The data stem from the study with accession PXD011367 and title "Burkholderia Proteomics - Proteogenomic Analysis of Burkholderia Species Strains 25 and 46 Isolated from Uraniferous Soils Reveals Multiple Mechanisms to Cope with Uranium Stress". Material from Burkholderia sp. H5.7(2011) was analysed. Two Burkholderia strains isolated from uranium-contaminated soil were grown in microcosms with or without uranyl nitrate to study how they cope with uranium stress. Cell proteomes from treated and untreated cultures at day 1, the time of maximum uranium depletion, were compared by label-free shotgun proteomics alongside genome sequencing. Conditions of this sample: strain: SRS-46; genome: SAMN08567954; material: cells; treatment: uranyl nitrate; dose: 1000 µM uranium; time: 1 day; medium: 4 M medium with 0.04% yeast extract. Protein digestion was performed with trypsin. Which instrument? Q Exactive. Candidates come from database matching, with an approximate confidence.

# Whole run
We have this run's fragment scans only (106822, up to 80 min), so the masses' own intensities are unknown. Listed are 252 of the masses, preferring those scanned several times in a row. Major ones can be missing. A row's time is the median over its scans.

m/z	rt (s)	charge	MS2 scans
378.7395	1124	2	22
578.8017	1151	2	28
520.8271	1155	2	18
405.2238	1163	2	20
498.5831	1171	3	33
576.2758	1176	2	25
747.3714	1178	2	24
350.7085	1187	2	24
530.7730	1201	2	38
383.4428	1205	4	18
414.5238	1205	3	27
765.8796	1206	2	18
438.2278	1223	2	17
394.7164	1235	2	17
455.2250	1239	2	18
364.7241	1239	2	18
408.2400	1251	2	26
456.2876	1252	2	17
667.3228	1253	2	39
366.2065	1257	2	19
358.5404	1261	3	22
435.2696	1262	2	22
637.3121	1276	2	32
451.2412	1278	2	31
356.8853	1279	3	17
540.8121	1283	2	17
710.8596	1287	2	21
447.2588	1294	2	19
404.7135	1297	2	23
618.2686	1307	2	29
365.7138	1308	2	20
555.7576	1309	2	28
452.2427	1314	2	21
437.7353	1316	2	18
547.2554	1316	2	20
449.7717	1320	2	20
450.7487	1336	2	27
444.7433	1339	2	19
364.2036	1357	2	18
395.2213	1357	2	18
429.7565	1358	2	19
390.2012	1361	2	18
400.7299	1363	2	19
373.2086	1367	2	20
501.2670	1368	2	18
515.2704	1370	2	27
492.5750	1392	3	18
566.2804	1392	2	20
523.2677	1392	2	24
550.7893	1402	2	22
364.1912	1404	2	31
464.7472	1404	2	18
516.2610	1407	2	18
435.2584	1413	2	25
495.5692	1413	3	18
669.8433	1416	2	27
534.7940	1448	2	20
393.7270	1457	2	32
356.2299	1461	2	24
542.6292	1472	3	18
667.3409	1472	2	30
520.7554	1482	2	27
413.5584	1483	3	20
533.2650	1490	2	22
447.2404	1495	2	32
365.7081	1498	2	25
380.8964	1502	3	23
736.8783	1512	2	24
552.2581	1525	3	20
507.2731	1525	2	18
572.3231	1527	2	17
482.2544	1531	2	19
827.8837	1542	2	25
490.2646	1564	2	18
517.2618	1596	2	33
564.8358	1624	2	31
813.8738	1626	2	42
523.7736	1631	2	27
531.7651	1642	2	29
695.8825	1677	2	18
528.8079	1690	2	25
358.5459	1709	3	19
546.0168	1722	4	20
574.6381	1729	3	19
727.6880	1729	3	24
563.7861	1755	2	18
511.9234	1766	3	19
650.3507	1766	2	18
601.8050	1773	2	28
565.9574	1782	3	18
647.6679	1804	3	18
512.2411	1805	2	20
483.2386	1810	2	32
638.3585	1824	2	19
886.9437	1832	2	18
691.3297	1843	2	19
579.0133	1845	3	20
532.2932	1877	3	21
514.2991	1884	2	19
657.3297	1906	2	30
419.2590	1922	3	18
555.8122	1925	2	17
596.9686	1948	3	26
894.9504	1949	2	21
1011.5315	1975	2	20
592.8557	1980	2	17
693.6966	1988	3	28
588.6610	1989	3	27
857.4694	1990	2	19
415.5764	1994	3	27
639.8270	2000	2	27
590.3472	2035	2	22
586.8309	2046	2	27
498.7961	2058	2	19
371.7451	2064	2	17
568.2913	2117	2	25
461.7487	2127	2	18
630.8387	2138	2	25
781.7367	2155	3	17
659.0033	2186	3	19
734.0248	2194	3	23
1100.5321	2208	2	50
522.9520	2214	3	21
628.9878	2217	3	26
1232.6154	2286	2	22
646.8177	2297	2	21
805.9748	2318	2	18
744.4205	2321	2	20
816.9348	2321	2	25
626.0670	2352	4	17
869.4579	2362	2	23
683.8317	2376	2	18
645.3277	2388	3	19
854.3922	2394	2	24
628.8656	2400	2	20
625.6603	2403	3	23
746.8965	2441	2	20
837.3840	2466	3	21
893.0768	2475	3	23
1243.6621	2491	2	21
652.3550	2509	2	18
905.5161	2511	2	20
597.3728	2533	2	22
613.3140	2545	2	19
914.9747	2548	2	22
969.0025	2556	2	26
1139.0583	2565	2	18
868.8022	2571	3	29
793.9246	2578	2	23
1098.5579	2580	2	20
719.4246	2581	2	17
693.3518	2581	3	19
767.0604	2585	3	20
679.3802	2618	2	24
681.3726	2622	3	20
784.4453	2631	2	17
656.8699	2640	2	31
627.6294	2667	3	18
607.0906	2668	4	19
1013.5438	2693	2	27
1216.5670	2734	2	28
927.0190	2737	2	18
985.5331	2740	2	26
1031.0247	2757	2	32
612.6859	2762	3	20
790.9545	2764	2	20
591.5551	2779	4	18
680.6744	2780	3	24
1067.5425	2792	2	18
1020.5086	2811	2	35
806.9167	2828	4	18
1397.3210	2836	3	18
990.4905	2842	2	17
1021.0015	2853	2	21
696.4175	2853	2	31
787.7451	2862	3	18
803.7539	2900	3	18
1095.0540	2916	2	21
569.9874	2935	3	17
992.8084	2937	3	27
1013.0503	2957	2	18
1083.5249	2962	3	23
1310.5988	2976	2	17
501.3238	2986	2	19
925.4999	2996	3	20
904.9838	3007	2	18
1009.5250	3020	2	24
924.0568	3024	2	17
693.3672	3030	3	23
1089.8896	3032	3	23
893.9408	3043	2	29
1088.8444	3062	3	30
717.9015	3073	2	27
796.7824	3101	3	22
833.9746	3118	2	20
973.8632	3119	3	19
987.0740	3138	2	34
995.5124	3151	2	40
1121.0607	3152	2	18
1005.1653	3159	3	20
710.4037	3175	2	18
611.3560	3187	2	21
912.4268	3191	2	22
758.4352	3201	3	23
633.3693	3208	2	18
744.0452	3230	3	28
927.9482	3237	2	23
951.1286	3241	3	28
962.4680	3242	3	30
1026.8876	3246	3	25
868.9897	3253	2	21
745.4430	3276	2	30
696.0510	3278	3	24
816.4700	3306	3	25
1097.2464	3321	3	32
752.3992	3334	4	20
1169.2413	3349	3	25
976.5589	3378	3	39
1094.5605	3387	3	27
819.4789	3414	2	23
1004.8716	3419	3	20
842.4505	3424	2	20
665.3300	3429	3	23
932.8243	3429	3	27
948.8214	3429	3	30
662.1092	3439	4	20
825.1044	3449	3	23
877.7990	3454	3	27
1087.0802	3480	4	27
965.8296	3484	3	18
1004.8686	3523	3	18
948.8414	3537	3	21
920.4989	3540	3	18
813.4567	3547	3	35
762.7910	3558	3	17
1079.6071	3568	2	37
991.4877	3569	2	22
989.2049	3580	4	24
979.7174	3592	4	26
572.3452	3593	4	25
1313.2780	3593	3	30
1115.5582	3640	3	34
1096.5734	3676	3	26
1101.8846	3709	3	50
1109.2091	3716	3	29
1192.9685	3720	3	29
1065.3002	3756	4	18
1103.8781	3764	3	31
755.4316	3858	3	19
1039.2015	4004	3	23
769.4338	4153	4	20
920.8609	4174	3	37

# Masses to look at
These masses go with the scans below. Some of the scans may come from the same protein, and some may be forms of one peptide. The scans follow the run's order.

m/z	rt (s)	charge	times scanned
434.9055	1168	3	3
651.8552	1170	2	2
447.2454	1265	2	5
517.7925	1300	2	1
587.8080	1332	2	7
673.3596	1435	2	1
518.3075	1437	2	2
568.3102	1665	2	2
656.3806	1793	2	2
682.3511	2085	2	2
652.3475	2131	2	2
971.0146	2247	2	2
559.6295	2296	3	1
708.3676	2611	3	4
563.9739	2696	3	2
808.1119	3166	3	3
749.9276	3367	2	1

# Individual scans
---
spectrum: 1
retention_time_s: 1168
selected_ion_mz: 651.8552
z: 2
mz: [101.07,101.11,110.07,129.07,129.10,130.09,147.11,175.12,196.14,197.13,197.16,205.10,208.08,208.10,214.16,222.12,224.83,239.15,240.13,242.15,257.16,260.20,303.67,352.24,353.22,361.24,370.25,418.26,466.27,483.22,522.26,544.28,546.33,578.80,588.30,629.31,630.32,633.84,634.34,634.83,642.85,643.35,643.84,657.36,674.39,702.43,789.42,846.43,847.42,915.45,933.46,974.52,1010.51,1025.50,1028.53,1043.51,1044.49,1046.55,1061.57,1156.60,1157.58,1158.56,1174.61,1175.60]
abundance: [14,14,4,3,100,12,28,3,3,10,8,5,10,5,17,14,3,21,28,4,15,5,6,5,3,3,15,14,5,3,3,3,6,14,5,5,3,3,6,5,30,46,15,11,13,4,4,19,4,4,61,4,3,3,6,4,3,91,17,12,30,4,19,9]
Putative IDs:
  KQLSGDQQASLK	99%
Source protein: Lysozyme inhibitor LprI-like N-terminal domain-containing protein (WM16_05590, A0A108CSK1, Burkholderia ubonensis)
Matched peaks:
Imm-Q 101.07
a1 101.11
y1-H2O 129.10
y1-NH3 130.09
y1 147.11
internal-QL-CO 214.16
b2-H2O 239.15
b2-NH3 240.13
internal-QL 242.15
b2 257.16
y2 260.20
b3-H2O 352.24
b3-NH3 353.22
b3 370.25
y4 418.26
b10^2 522.26
y5 546.33
b11^2 578.80
precursor-H2O^2 642.85
precursor-NH3^2 643.35
y6-NH3 657.36
y6 674.39
y7 789.42
y8 846.43
y9-H2O 915.45
y9 933.46
b10-H2O 1025.50
y10-H2O 1028.53
b10 1043.51
y10 1046.55
b11 1156.60
y11-NH3 1157.58
y11 1174.61

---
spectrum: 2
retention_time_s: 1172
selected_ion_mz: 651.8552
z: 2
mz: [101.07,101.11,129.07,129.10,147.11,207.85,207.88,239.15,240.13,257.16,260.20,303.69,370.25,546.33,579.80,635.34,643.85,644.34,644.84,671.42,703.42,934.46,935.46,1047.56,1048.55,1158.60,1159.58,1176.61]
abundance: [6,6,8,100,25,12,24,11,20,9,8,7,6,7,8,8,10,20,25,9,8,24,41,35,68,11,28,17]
Same precursor as scan 1 and at about the same time. Recurring here: that scan's b2, b3, y1, y2 and y5.
Putative IDs:
  KQLSGDQQASLK	90%
Source protein: Lysozyme inhibitor LprI-like N-terminal domain-containing protein (WM16_05590, A0A108CSK1, Burkholderia ubonensis)
Matched peaks:
Imm-Q 101.07
a1 101.11
y1-H2O 129.10
y1 147.11
b2-H2O 239.15
b2-NH3 240.13
b2 257.16
y2 260.20
b3 370.25
y5 546.33

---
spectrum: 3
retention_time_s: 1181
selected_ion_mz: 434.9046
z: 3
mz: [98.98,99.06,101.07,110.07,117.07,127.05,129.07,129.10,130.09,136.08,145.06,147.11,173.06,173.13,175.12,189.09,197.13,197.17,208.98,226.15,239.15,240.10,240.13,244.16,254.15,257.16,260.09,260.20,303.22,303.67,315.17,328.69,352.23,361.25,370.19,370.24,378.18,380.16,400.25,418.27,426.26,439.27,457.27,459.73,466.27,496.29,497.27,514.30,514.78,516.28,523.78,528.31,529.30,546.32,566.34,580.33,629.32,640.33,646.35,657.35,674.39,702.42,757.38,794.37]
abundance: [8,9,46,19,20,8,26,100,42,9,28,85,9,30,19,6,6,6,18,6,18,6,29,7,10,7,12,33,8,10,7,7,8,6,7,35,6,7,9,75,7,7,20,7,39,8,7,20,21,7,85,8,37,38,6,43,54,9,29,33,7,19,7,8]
Same neutral mass as scan 1, at another charge and at about the same time. Shared peaks include that scan's b2, b3, y1, y2, y4, y5 and y6.
Putative IDs:
  KQLSGDQQASLK	99%
Source protein: Lysozyme inhibitor LprI-like N-terminal domain-containing protein (WM16_05590, A0A108CSK1, Burkholderia ubonensis)
Matched peaks:
Imm-Q 101.07
internal-SG-CO 117.07
internal-SG-H2O 127.05
y1-H2O 129.10
y1-NH3 130.09
internal-SG 145.06
y1 147.11
internal-GD 173.06
b2-H2O 239.15
b2-NH3 240.13
b2 257.16
internal-SGD 260.09
y2 260.20
b6^2 315.17
y6-H2O^2 328.69
b3-H2O 352.23
b7-H2O^2 370.19
b3 370.24
y4-H2O 400.25
y4 418.27
b4-H2O 439.27
b4 457.27
b5-H2O 496.29
b5-NH3 497.27
b5 514.30
y10-H2O^2 514.78
y10^2 523.78
y5-H2O 528.31
y5-NH3 529.30
y5 546.32
b6 629.32
y6-NH3 657.35
y6 674.39
b7 757.38

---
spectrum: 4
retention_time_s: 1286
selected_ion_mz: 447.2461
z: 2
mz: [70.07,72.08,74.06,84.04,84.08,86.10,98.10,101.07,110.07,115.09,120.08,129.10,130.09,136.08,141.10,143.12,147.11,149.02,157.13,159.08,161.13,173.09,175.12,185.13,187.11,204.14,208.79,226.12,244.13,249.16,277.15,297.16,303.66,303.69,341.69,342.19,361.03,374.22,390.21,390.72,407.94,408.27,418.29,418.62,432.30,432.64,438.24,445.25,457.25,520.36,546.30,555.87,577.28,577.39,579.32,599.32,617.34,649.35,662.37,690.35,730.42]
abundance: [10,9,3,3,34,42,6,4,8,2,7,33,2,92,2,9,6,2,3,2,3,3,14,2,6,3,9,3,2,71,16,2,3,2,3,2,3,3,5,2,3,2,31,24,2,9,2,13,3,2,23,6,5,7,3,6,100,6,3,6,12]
Putative IDs:
  YLATAQAR	99%
Source protein: Multidrug transporter (WJ35_14055, A0A1B4LFW1, Burkholderia ubonensis)
Matched peaks:
Imm-T 74.06
Imm-Q-NH3 84.04
Imm-L/I 86.10
Imm-Q 101.07
Imm-Y 136.08
internal-LA-CO 157.13
internal-AT 173.09
y1 175.12
internal-LA 185.13
internal-ATA-H2O 226.12
internal-ATA 244.13
a2 249.16
b2 277.15
y3 374.22
precursor-H2O^2 438.24
y4 445.25
y5 546.30
y6-H2O 599.32
y6 617.34
y7 730.42

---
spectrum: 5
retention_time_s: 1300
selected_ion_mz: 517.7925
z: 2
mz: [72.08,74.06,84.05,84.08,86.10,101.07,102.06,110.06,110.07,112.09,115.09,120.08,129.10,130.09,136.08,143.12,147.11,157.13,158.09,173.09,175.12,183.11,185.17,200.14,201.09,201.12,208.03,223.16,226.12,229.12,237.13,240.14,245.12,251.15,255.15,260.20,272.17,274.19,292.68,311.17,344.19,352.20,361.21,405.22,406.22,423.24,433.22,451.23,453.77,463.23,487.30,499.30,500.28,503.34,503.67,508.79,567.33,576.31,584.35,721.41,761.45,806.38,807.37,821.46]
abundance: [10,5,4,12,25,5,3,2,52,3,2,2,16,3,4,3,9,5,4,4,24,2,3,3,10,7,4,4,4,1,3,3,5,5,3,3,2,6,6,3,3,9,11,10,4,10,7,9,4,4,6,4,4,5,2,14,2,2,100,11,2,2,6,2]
Putative IDs:
  EALHPAAAVR	99%
Source protein: Heme biosynthesis protein HemY (WL29_03900, A0A125EAH8, Burkholderia ubonensis)
Matched peaks:
Imm-V 72.08
Imm-E-H2O 84.05
Imm-L/I 86.10
a1 102.06
Imm-H 110.07
Imm-R-NH3 112.09
y1-NH3 158.09
a2 173.09
y1 175.12
b2 201.09
internal-LH-CO 223.16
internal-PAA 240.14
internal-LH 251.15
y2 274.19
y6^2 292.68
internal-PAAA 311.17
y7^2 361.21
a4 423.24
b4-H2O 433.22
b4 451.23
y5 487.30
precursor-H2O^2 508.79
y6 584.35
y7 721.41

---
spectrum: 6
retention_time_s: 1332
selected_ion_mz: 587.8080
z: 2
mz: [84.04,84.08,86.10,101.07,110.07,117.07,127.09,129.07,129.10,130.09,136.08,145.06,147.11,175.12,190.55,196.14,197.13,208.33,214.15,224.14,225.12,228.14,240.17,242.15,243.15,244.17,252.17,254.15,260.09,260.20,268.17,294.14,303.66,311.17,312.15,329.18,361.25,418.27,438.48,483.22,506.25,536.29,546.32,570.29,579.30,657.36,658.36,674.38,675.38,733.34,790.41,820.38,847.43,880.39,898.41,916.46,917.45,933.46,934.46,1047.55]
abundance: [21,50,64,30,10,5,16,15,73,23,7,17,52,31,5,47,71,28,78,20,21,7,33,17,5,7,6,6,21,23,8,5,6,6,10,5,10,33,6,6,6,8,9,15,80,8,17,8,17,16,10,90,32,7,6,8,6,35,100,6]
Against scan 3, this peptide measures about 128.09 Da lighter. Shared peaks include that scan's y1, y2, y4, y5 and y6. Shifted by that mass: that scan's b3 to 242.15 (b2 here), b4 to 329.18 (b3 here).
Putative IDs:
  QLSGDQQASLK	99%
Source protein: Lysozyme inhibitor LprI-like N-terminal domain-containing protein (WM16_05590, A0A108CSK1, Burkholderia ubonensis)
Matched peaks:
Imm-Q-NH3 84.04
Imm-K-NH3 84.08
Imm-L/I 86.10
a1 101.07
y1-H2O 129.10
y1-NH3 130.09
y1 147.11
a2 214.15
b2-H2O 224.14
b2-NH3 225.12
b2 242.15
internal-SGD 260.09
y2 260.20
b3-H2O 311.17
b3-NH3 312.15
b3 329.18
y4 418.27
b5-H2O 483.22
y5 546.32
precursor-NH3^2 579.30
y6-NH3 657.36
y6 674.38
y9 933.46

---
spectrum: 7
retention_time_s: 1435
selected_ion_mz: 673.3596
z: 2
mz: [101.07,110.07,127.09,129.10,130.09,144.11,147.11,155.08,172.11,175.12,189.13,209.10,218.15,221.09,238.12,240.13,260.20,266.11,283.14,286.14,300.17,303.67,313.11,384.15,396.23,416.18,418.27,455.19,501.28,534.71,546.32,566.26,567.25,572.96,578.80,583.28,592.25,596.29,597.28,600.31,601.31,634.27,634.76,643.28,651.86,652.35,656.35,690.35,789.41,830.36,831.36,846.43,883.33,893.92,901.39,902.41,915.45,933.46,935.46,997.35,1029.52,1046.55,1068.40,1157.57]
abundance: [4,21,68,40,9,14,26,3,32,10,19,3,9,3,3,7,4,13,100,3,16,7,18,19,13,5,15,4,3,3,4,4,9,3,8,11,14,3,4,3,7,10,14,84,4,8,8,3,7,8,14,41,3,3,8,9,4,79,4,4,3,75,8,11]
Relative to scan 1, the neutral mass is about 43.01 Da heavier. Shared peaks include scan 1's y1, y2, y4, y7, y8, y9 and y10. Moved by the same mass, divided by the ion's charge: that scan's b2 to 300.17, b11^2 to 600.31.
Putative IDs:
  K(carb)QLSGDQQASLK	90%
Source protein: Lysozyme inhibitor LprI-like N-terminal domain-containing protein (WM16_05590, A0A108CSK1, Burkholderia ubonensis)
Matched peaks:
Imm-Q 101.07
y1-H2O 129.10
y1-NH3 130.09
a1 144.11
y1 147.11
y2 260.20
b2-NH3 283.14
b2 300.17
b3-NH3 396.23
y4 418.27
y11-H2O^2 578.80
b11^2 600.31
y7 789.41
y8 846.43
y9-H2O 915.45
y9 933.46
y10-NH3 1029.52
y10 1046.55
y11-NH3 1157.57

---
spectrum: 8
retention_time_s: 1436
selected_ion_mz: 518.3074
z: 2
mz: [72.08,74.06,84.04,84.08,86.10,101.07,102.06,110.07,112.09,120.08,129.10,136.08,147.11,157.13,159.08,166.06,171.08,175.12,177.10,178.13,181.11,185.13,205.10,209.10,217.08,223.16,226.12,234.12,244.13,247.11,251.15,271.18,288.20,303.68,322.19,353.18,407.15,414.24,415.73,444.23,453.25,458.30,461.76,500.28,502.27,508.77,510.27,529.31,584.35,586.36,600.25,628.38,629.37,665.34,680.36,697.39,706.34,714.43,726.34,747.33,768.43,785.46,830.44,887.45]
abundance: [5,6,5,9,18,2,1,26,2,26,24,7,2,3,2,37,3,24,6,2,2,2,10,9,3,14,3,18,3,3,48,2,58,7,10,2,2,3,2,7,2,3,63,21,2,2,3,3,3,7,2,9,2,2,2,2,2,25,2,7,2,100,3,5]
Putative IDs:
  IHAQQVALR	99%
Source protein: Heme biosynthesis protein HemY (WL29_03900, A0A125EAH8, Burkholderia ubonensis)
Matched peaks:
Imm-V 72.08
Imm-Q-NH3 84.04
Imm-L/I 86.10
Imm-Q 101.07
Imm-H 110.07
Imm-R-NH3 112.09
internal-AL-CO 157.13
y1 175.12
internal-HA-CO 181.11
internal-AL 185.13
internal-HA 209.10
a2 223.16
b2 251.15
y2-NH3 271.18
y2 288.20
b3 322.19
y8-NH3^2 453.25
y4 458.30
y8^2 461.76
y5 586.36
y6 714.43
y7-NH3 768.43
y7 785.46

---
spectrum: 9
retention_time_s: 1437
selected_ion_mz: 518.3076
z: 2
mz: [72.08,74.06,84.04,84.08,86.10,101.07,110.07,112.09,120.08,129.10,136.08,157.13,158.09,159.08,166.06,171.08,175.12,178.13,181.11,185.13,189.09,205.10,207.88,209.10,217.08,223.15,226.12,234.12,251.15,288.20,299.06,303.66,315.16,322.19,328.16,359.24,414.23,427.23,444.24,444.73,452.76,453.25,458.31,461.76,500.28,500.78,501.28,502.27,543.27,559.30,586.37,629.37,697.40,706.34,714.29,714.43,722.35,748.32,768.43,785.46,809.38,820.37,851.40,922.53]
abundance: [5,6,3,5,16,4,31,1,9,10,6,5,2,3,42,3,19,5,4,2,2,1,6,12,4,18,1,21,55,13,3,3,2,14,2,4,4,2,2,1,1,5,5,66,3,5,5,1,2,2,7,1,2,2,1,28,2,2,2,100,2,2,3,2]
The same precursor as scan 8 and at about the same time. Shared peaks include scan 8's b3, y1, y2, y4, y5, y6, y7 and y8^2.
Putative IDs:
  IHAQQVALR	99%
Source protein: Heme biosynthesis protein HemY (WL29_03900, A0A125EAH8, Burkholderia ubonensis)
Matched peaks:
Imm-V 72.08
Imm-Q-NH3 84.04
Imm-L/I 86.10
Imm-Q 101.07
Imm-H 110.07
Imm-R-NH3 112.09
internal-AL-CO 157.13
y1-NH3 158.09
y1 175.12
internal-HA-CO 181.11
internal-AL 185.13
internal-HA 209.10
a2 223.15
b2 251.15
y2 288.20
b3 322.19
internal-AQQ 328.16
y3 359.24
internal-AQQV 427.23
y8-NH3^2 453.25
y4 458.31
y8^2 461.76
y5 586.37
y6-NH3 697.40
y6 714.43
y7-NH3 768.43
y7 785.46
y8 922.53

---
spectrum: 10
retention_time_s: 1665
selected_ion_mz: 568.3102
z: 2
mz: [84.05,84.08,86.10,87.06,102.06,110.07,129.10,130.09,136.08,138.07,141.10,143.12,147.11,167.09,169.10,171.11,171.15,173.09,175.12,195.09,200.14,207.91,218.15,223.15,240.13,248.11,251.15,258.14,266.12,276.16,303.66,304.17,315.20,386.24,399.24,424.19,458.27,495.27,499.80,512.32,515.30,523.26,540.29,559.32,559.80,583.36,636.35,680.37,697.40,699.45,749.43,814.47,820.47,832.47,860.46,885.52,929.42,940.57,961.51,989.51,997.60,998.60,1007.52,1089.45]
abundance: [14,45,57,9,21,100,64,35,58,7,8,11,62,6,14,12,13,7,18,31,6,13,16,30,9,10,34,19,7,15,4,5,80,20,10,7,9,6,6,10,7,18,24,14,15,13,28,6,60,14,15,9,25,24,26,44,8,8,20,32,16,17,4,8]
Putative IDs:
  RIEIANYEK	99%
Source protein: Multidrug transporter (WJ35_14055, A0A1B4LFW1, Burkholderia ubonensis)
Matched peaks:
Imm-E-H2O 84.05
Imm-K-NH3 84.08
Imm-L/I 86.10
Imm-N 87.06
Imm-E 102.06
y1-H2O 129.10
y1-NH3 130.09
Imm-Y 136.08
y1 147.11
y2-H2O 258.14
y2 276.16
b3 399.24
b4 512.32
precursor-NH3^2 559.80
b5 583.36
b6-NH3 680.37
b6 697.40
a7 832.47
b7 860.46
y8-H2O 961.51
b8 989.51
Likely co-fragmented peptide: HGASAVLLAPAK (2+, m/z 567.84): b2 195.09, y2 218.15, b3 266.12, y3 315.20, y4 386.24, b5 424.19, b6 523.26, b7 636.35, b8 749.43, b9 820.47, y11 997.60

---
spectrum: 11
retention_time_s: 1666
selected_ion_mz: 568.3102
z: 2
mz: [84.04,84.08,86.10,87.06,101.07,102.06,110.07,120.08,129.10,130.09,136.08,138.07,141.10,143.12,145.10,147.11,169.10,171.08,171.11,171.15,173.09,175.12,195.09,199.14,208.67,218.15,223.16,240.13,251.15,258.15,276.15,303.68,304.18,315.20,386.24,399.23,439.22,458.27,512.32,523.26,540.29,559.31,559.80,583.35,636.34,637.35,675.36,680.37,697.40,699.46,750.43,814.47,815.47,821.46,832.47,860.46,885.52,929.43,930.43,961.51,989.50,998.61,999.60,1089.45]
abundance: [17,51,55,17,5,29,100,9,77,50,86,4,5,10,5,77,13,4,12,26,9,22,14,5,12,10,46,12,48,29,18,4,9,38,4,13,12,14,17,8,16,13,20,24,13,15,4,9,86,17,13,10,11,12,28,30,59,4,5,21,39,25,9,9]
The same precursor as scan 10 and at about the same time. Recurring here: scan 10's b3, b4, b5, b6, b7, b8, y1 and y2.
Putative IDs:
  RIEIANYEK	99%
Source protein: Multidrug transporter (WJ35_14055, A0A1B4LFW1, Burkholderia ubonensis)
Matched peaks:
Imm-E-H2O 84.04
Imm-K-NH3 84.08
Imm-L/I 86.10
Imm-N 87.06
Imm-E 102.06
y1-H2O 129.10
y1-NH3 130.09
Imm-Y 136.08
y1 147.11
y2-H2O 258.15
y2 276.15
b3 399.23
y3 439.22
b4 512.32
precursor-NH3^2 559.80
b5 583.35
b6-NH3 680.37
b6 697.40
a7 832.47
b7 860.46
y8-H2O 961.51
b8 989.50
Likely co-fragmented peptide: HGASAVLLAPAK (2+, m/z 567.84): b2 195.09, y2 218.15, y3 315.20, y4 386.24, b6 523.26, b7 636.34

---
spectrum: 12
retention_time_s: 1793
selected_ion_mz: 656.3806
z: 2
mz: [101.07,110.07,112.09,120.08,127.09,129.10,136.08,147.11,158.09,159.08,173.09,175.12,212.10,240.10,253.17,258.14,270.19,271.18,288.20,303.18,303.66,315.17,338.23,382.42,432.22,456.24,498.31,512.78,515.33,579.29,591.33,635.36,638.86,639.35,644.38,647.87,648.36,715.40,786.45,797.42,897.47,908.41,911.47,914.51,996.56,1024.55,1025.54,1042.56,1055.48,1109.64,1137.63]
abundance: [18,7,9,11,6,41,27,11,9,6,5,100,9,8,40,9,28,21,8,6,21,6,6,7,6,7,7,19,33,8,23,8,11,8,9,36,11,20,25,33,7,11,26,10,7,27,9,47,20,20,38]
Putative IDs:
  LRQQAAENLLR	99%
Source protein: Heme biosynthesis protein HemY (WL29_03900, A0A125EAH8, Burkholderia ubonensis)
Matched peaks:
Imm-Q 101.07
Imm-R-NH3 112.09
y1-NH3 158.09
y1 175.12
b2-NH3 253.17
b2 270.19
y2-NH3 271.18
y2 288.20
b8^2 456.24
b9^2 512.78
y4 515.33
y10-NH3^2 591.33
y5 644.38
y7 786.45
b7 797.42
b8 911.47
y8 914.51
a9 996.56
b9 1024.55
y9-NH3 1025.54
y9 1042.56
a10 1109.64
b10 1137.63

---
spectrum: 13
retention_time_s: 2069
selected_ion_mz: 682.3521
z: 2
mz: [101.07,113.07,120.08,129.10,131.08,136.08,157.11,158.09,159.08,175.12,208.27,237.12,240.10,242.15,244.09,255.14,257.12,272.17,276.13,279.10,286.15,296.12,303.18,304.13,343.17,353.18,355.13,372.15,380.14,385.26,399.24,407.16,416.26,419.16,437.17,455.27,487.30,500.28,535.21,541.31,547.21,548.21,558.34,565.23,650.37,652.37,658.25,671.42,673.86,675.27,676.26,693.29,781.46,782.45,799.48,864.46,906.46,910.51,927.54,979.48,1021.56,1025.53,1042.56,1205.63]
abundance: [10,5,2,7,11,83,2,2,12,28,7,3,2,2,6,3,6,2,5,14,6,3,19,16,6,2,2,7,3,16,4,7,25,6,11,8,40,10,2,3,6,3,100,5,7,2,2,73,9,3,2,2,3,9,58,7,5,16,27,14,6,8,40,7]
Putative IDs:
  GTYDQQIAALQR	99%
Source protein: Multidrug transporter (WJ35_14055, A0A1B4LFW1, Burkholderia ubonensis)
Matched peaks:
Imm-Q 101.07
a2 131.08
Imm-Y 136.08
y1-H2O 157.11
y1-NH3 158.09
b2 159.08
y1 175.12
internal-QI 242.15
internal-DQ 244.09
internal-QQ 257.12
internal-YD 279.10
y2-NH3 286.15
y2 303.18
b3-H2O 304.13
internal-DQQ 372.15
internal-TYD 380.14
y3-NH3 399.24
internal-YDQ 407.16
y3 416.26
b4-H2O 419.16
b4 437.17
y4 487.30
internal-YDQQ 535.21
y5-NH3 541.31
b5-H2O 547.21
y5 558.34
b5 565.23
y6 671.42
b6-H2O 675.27
b6-NH3 676.26
b6 693.29
y7-NH3 782.45
y7 799.48
y8-NH3 910.51
y8 927.54
y9-NH3 1025.53
y9 1042.56
y10 1205.63

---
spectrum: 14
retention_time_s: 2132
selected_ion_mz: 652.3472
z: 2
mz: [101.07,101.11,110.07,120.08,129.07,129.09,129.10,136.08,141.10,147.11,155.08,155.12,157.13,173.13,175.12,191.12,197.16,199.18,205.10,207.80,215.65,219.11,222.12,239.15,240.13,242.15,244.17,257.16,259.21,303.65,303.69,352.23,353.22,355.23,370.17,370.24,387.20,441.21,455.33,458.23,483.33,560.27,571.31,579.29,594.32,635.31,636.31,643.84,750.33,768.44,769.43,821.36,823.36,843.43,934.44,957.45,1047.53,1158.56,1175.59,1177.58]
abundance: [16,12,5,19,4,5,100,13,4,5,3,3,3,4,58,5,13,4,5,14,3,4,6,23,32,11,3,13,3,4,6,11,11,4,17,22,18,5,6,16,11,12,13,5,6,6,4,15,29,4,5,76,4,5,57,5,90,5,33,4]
Putative IDs:
  KQLSGDQ(deam)QASLK	40%
  KQLSGDQQ(deam)ASLK	40%
Too few site-determining ions to place the modification firmly.
Source protein: Lysozyme inhibitor LprI-like N-terminal domain-containing protein (WM16_05590, A0A108CSK1, Burkholderia ubonensis), if the peptide is right
Matched peaks, assuming the first:
Imm-Q 101.07
a1 101.11
y1-H2O 129.10
y1 147.11
b2-H2O 239.15
b2-NH3 240.13
b2 257.16
b3-H2O 352.23
b3-NH3 353.22
b3 370.24
b11^2 579.29
precursor-NH3^2 643.84
y9 934.44
b9 957.45
y10 1047.53
y11-NH3 1158.56
y11 1175.59

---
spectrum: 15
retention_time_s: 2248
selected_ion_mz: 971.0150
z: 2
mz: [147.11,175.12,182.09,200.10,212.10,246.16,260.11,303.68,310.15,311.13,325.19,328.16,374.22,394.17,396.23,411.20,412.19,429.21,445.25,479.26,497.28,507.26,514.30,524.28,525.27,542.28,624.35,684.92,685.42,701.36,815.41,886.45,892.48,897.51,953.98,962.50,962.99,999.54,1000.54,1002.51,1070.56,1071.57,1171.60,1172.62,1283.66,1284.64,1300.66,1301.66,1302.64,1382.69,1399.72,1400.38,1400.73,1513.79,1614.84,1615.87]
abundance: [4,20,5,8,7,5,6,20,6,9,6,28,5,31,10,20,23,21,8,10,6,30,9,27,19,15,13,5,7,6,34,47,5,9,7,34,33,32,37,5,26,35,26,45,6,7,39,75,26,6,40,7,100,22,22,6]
Putative IDs:
  QAQTIVETALANQQAQAR	99%
Source protein: Multidrug transporter (WJ35_14055, A0A1B4LFW1, Burkholderia ubonensis)
Matched peaks:
y1 175.12
b2-H2O 182.09
b2 200.10
y2 246.16
b3-H2O 310.15
b3-NH3 311.13
b3 328.16
y3 374.22
b4-H2O 411.20
b4-NH3 412.19
b4 429.21
y4 445.25
a5 514.30
b5-H2O 524.28
b5-NH3 525.27
b5 542.28
y6 701.36
y7 815.41
y8 886.45
precursor-NH3^2 962.50
y9 999.54
y9 isotope 1000.54
y10 1070.56
y11 1171.60
y12-NH3 1283.66
y12 1300.66
y13-NH3 1382.69
y13 1399.72

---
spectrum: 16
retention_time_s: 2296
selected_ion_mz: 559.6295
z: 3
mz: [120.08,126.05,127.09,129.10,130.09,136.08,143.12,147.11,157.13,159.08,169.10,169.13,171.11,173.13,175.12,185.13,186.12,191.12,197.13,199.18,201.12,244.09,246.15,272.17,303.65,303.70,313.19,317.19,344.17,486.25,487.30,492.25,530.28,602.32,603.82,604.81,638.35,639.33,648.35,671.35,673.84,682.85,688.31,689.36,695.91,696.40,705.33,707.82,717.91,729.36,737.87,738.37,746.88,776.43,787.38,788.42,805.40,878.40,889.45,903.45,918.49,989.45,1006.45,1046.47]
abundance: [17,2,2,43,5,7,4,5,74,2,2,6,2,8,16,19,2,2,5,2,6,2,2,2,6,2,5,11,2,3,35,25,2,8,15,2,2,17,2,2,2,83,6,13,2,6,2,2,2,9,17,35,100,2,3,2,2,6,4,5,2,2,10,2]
Putative IDs:
  AIQSAFRDVSDGLAAR	99%
Source protein: a variant or close relative of Multidrug transporter (WJ35_14055, A0A1B4LFW1, Burkholderia ubonensis)
Matched peaks:
Imm-F 120.08
internal-GL-CO 143.12
a2 157.13
internal-SA 159.08
internal-GL 171.11
y1 175.12
b2 185.13
y2 246.15
b3 313.19
y3 317.19
b9-NH3^2 486.25
y5 487.30
y10^2 530.28
y6 602.32
y11^2 603.82
y12^2 639.33
y7-H2O 671.35
y13-H2O^2 673.84
y13^2 682.85
y7 689.36
y14-H2O^2 737.87
y14-NH3^2 738.37
y14^2 746.88
y8 788.42
b8 889.45
y9 903.45

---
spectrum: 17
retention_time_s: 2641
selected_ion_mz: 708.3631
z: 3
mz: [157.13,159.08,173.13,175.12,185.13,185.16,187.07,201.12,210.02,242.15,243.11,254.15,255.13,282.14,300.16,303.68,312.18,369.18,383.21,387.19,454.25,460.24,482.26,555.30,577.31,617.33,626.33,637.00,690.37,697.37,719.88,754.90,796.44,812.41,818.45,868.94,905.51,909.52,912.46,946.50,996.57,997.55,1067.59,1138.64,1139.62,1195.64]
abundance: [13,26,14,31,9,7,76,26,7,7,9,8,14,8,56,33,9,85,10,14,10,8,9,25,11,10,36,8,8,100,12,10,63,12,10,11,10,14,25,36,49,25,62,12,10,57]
Putative IDs:
  DALSIDANQGAASLVAATAAHR	99%
Source protein: Heme biosynthesis protein HemY (WL29_03900, A0A125EAH8, Burkholderia ubonensis)
Matched peaks:
internal-AL-CO 157.13
a2 159.08
internal-LS-CO 173.13
y1 175.12
internal-AL 185.13
b2 187.07
internal-LS 201.12
internal-VAA 242.15
internal-NQ 243.11
b3-H2O 282.14
b3 300.16
y2 312.18
b4-H2O 369.18
y3 383.21
b4 387.19
y4 454.25
b5-H2O 482.26
y5 555.30
y6 626.33
y7 697.37
y16^2 754.90
y8 796.44
y17^2 812.41
y18^2 868.94
y9 909.52
y19^2 912.46
y10 996.57
y11 1067.59
y12 1138.64
y13 1195.64

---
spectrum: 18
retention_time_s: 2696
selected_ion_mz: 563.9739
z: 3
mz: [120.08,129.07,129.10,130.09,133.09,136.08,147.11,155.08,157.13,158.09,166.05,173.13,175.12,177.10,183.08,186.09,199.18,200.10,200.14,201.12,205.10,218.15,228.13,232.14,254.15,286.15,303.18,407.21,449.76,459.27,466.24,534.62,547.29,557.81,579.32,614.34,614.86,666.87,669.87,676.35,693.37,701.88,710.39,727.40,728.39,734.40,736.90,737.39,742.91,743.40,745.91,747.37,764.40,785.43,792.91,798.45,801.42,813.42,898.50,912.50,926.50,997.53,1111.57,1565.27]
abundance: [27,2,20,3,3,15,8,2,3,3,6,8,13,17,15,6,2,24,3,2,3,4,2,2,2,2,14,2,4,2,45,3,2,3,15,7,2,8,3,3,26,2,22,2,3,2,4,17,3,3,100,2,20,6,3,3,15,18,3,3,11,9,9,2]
Putative IDs:
  AQASLRDAIANLYAGR	99%
Source protein: Heme biosynthesis protein HemY (WL29_03900, A0A125EAH8, Burkholderia ubonensis)
Matched peaks:
internal-AG 129.07
Imm-Y 136.08
y1-NH3 158.09
internal-SL-CO 173.13
y1 175.12
b2-NH3 183.08
internal-AN 186.09
b2 200.10
internal-NL-CO 200.14
internal-SL 201.12
internal-NL 228.13
y2 232.14
y3-NH3 286.15
y3 303.18
b8^2 407.21
y4 466.24
b11-H2O^2 547.29
y5 579.32
y12^2 666.87
y6 693.37
y13-NH3^2 701.88
y13^2 710.39
y14-H2O^2 736.90
y14-NH3^2 737.39
y14^2 745.91
y7-NH3 747.37
y7 764.40
a8 785.43
y15-NH3^2 801.42
b8 813.42
b9 926.50

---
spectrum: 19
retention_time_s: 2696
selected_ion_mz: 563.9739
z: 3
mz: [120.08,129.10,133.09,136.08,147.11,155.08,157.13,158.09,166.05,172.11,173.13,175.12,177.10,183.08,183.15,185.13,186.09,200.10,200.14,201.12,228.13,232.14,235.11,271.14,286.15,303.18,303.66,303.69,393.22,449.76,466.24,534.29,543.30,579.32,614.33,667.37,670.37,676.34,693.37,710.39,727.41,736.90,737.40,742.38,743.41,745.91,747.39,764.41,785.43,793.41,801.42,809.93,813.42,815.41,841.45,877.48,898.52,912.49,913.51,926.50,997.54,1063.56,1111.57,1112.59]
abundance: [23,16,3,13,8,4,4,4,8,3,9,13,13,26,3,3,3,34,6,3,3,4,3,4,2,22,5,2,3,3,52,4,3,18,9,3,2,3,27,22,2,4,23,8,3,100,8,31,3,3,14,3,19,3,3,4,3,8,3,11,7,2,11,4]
The same precursor as scan 18 and at about the same time. Recurring here: that scan's y2, y3, y4, y5, y6, y7, y13^2 and y14^2.
Putative IDs:
  AQASLRDAIANLYAGR	99%
Source protein: Heme biosynthesis protein HemY (WL29_03900, A0A125EAH8, Burkholderia ubonensis)
Matched peaks:
Imm-Y 136.08
internal-AI-CO 157.13
y1-NH3 158.09
a2 172.11
internal-SL-CO 173.13
y1 175.12
b2-NH3 183.08
internal-AI 185.13
internal-AN 186.09
b2 200.10
internal-NL-CO 200.14
internal-SL 201.12
internal-NL 228.13
y2 232.14
internal-YA 235.11
b3 271.14
y3-NH3 286.15
y3 303.18
y4 466.24
y5 579.32
y6-NH3 676.34
y6 693.37
y13^2 710.39
y14-H2O^2 736.90
y14-NH3^2 737.40
b7 742.38
y14^2 745.91
y7-NH3 747.39
y7 764.41
a8 785.43
y15-NH3^2 801.42
y15^2 809.93
b8 813.42
y8 877.48
b9 926.50
b10 997.54
y10 1063.56
b11 1111.57

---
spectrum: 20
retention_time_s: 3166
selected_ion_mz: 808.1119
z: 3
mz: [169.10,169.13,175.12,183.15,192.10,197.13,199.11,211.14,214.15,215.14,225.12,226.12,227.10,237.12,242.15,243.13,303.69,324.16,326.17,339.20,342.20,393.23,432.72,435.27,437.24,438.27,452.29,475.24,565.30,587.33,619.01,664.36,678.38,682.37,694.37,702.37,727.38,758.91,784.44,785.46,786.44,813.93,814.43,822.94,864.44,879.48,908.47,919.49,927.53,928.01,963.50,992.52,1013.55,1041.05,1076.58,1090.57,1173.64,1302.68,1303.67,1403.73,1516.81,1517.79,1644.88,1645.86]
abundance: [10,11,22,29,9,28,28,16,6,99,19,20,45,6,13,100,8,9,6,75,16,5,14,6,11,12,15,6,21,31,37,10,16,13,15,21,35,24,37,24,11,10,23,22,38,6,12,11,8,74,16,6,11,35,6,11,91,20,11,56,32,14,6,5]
Putative IDs: no peptide assigned

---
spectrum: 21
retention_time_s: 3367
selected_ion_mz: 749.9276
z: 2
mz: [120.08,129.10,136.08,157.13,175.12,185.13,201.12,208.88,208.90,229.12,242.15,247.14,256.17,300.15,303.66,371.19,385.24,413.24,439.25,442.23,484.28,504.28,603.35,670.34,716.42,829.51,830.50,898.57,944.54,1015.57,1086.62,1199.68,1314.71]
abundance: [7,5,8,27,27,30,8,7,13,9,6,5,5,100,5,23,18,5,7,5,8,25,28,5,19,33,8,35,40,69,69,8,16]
Putative IDs:
  LADLAADLLVSLER	99%
Source protein: Heme biosynthesis protein HemY (WL29_03900, A0A125EAH8, Burkholderia ubonensis)
Matched peaks:
a2 157.13
y1 175.12
b2 185.13
internal-SL 201.12
internal-DL 229.12
internal-LAA 256.17
b3 300.15
internal-ADLA 371.19
a4 385.24
b4 413.24
b5 484.28
y4 504.28
y5 603.35
b7 670.34
y6 716.42
y7 829.51
y8 944.54
y9 1015.57
y10 1086.62
y11 1199.68
y12 1314.71

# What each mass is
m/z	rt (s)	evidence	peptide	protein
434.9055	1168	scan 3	KQLSGDQQASLK	Lysozyme inhibitor LprI-like N-terminal domain-containing protein (A0A108CSK1)
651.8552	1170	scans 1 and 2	KQLSGDQQASLK	Lysozyme inhibitor LprI-like N-terminal domain-containing protein (A0A108CSK1)
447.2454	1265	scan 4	YLATAQAR	Multidrug transporter (A0A1B4LFW1)
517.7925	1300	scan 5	EALHPAAAVR	Heme biosynthesis protein HemY (A0A125EAH8)
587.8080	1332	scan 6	QLSGDQQASLK	Lysozyme inhibitor LprI-like N-terminal domain-containing protein (A0A108CSK1)
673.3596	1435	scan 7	K(carb)QLSGDQQASLK	Lysozyme inhibitor LprI-like N-terminal domain-containing protein (A0A108CSK1)
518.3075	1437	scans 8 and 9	IHAQQVALR	Heme biosynthesis protein HemY (A0A125EAH8)
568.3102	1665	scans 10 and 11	RIEIANYEK	Multidrug transporter (A0A1B4LFW1)
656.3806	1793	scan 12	LRQQAAENLLR	Heme biosynthesis protein HemY (A0A125EAH8)
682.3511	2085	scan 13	GTYDQQIAALQR	Multidrug transporter (A0A1B4LFW1)
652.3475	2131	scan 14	KQLSGDQ(deam)QASLK (only a guess)	Lysozyme inhibitor LprI-like N-terminal domain-containing protein (A0A108CSK1), if the peptide is right
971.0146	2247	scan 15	QAQTIVETALANQQAQAR	Multidrug transporter (A0A1B4LFW1)
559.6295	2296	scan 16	AIQSAFRDVSDGLAAR	a variant or close relative of Multidrug transporter (A0A1B4LFW1)
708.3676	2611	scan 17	DALSIDANQGAASLVAATAAHR	Heme biosynthesis protein HemY (A0A125EAH8)
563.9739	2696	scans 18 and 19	AQASLRDAIANLYAGR	Heme biosynthesis protein HemY (A0A125EAH8)
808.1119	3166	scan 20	unlabelled	-
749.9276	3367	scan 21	LADLAADLLVSLER	Heme biosynthesis protein HemY (A0A125EAH8)

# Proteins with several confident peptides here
- Scans 1, 2, 3, 6 and 7: 2 peptides of Lysozyme inhibitor LprI-like N-terminal domain-containing protein (WM16_05590, A0A108CSK1, Burkholderia ubonensis). These scans cover residues 59-70 of its 129 residues. Scan 14 may belong here too.
- Scans 4, 10, 11, 13, 15 and 16: 5 peptides of Multidrug transporter (WJ35_14055, A0A1B4LFW1, Burkholderia ubonensis) or of its close relatives.
- Scans 5, 8, 9, 12, 17, 18, 19 and 21: 6 peptides of Heme biosynthesis protein HemY (WL29_03900, A0A125EAH8, Burkholderia ubonensis). These scans cover residues 86-101, 111-132, 186-194, 216-236 and 262-275 of its 395 residues.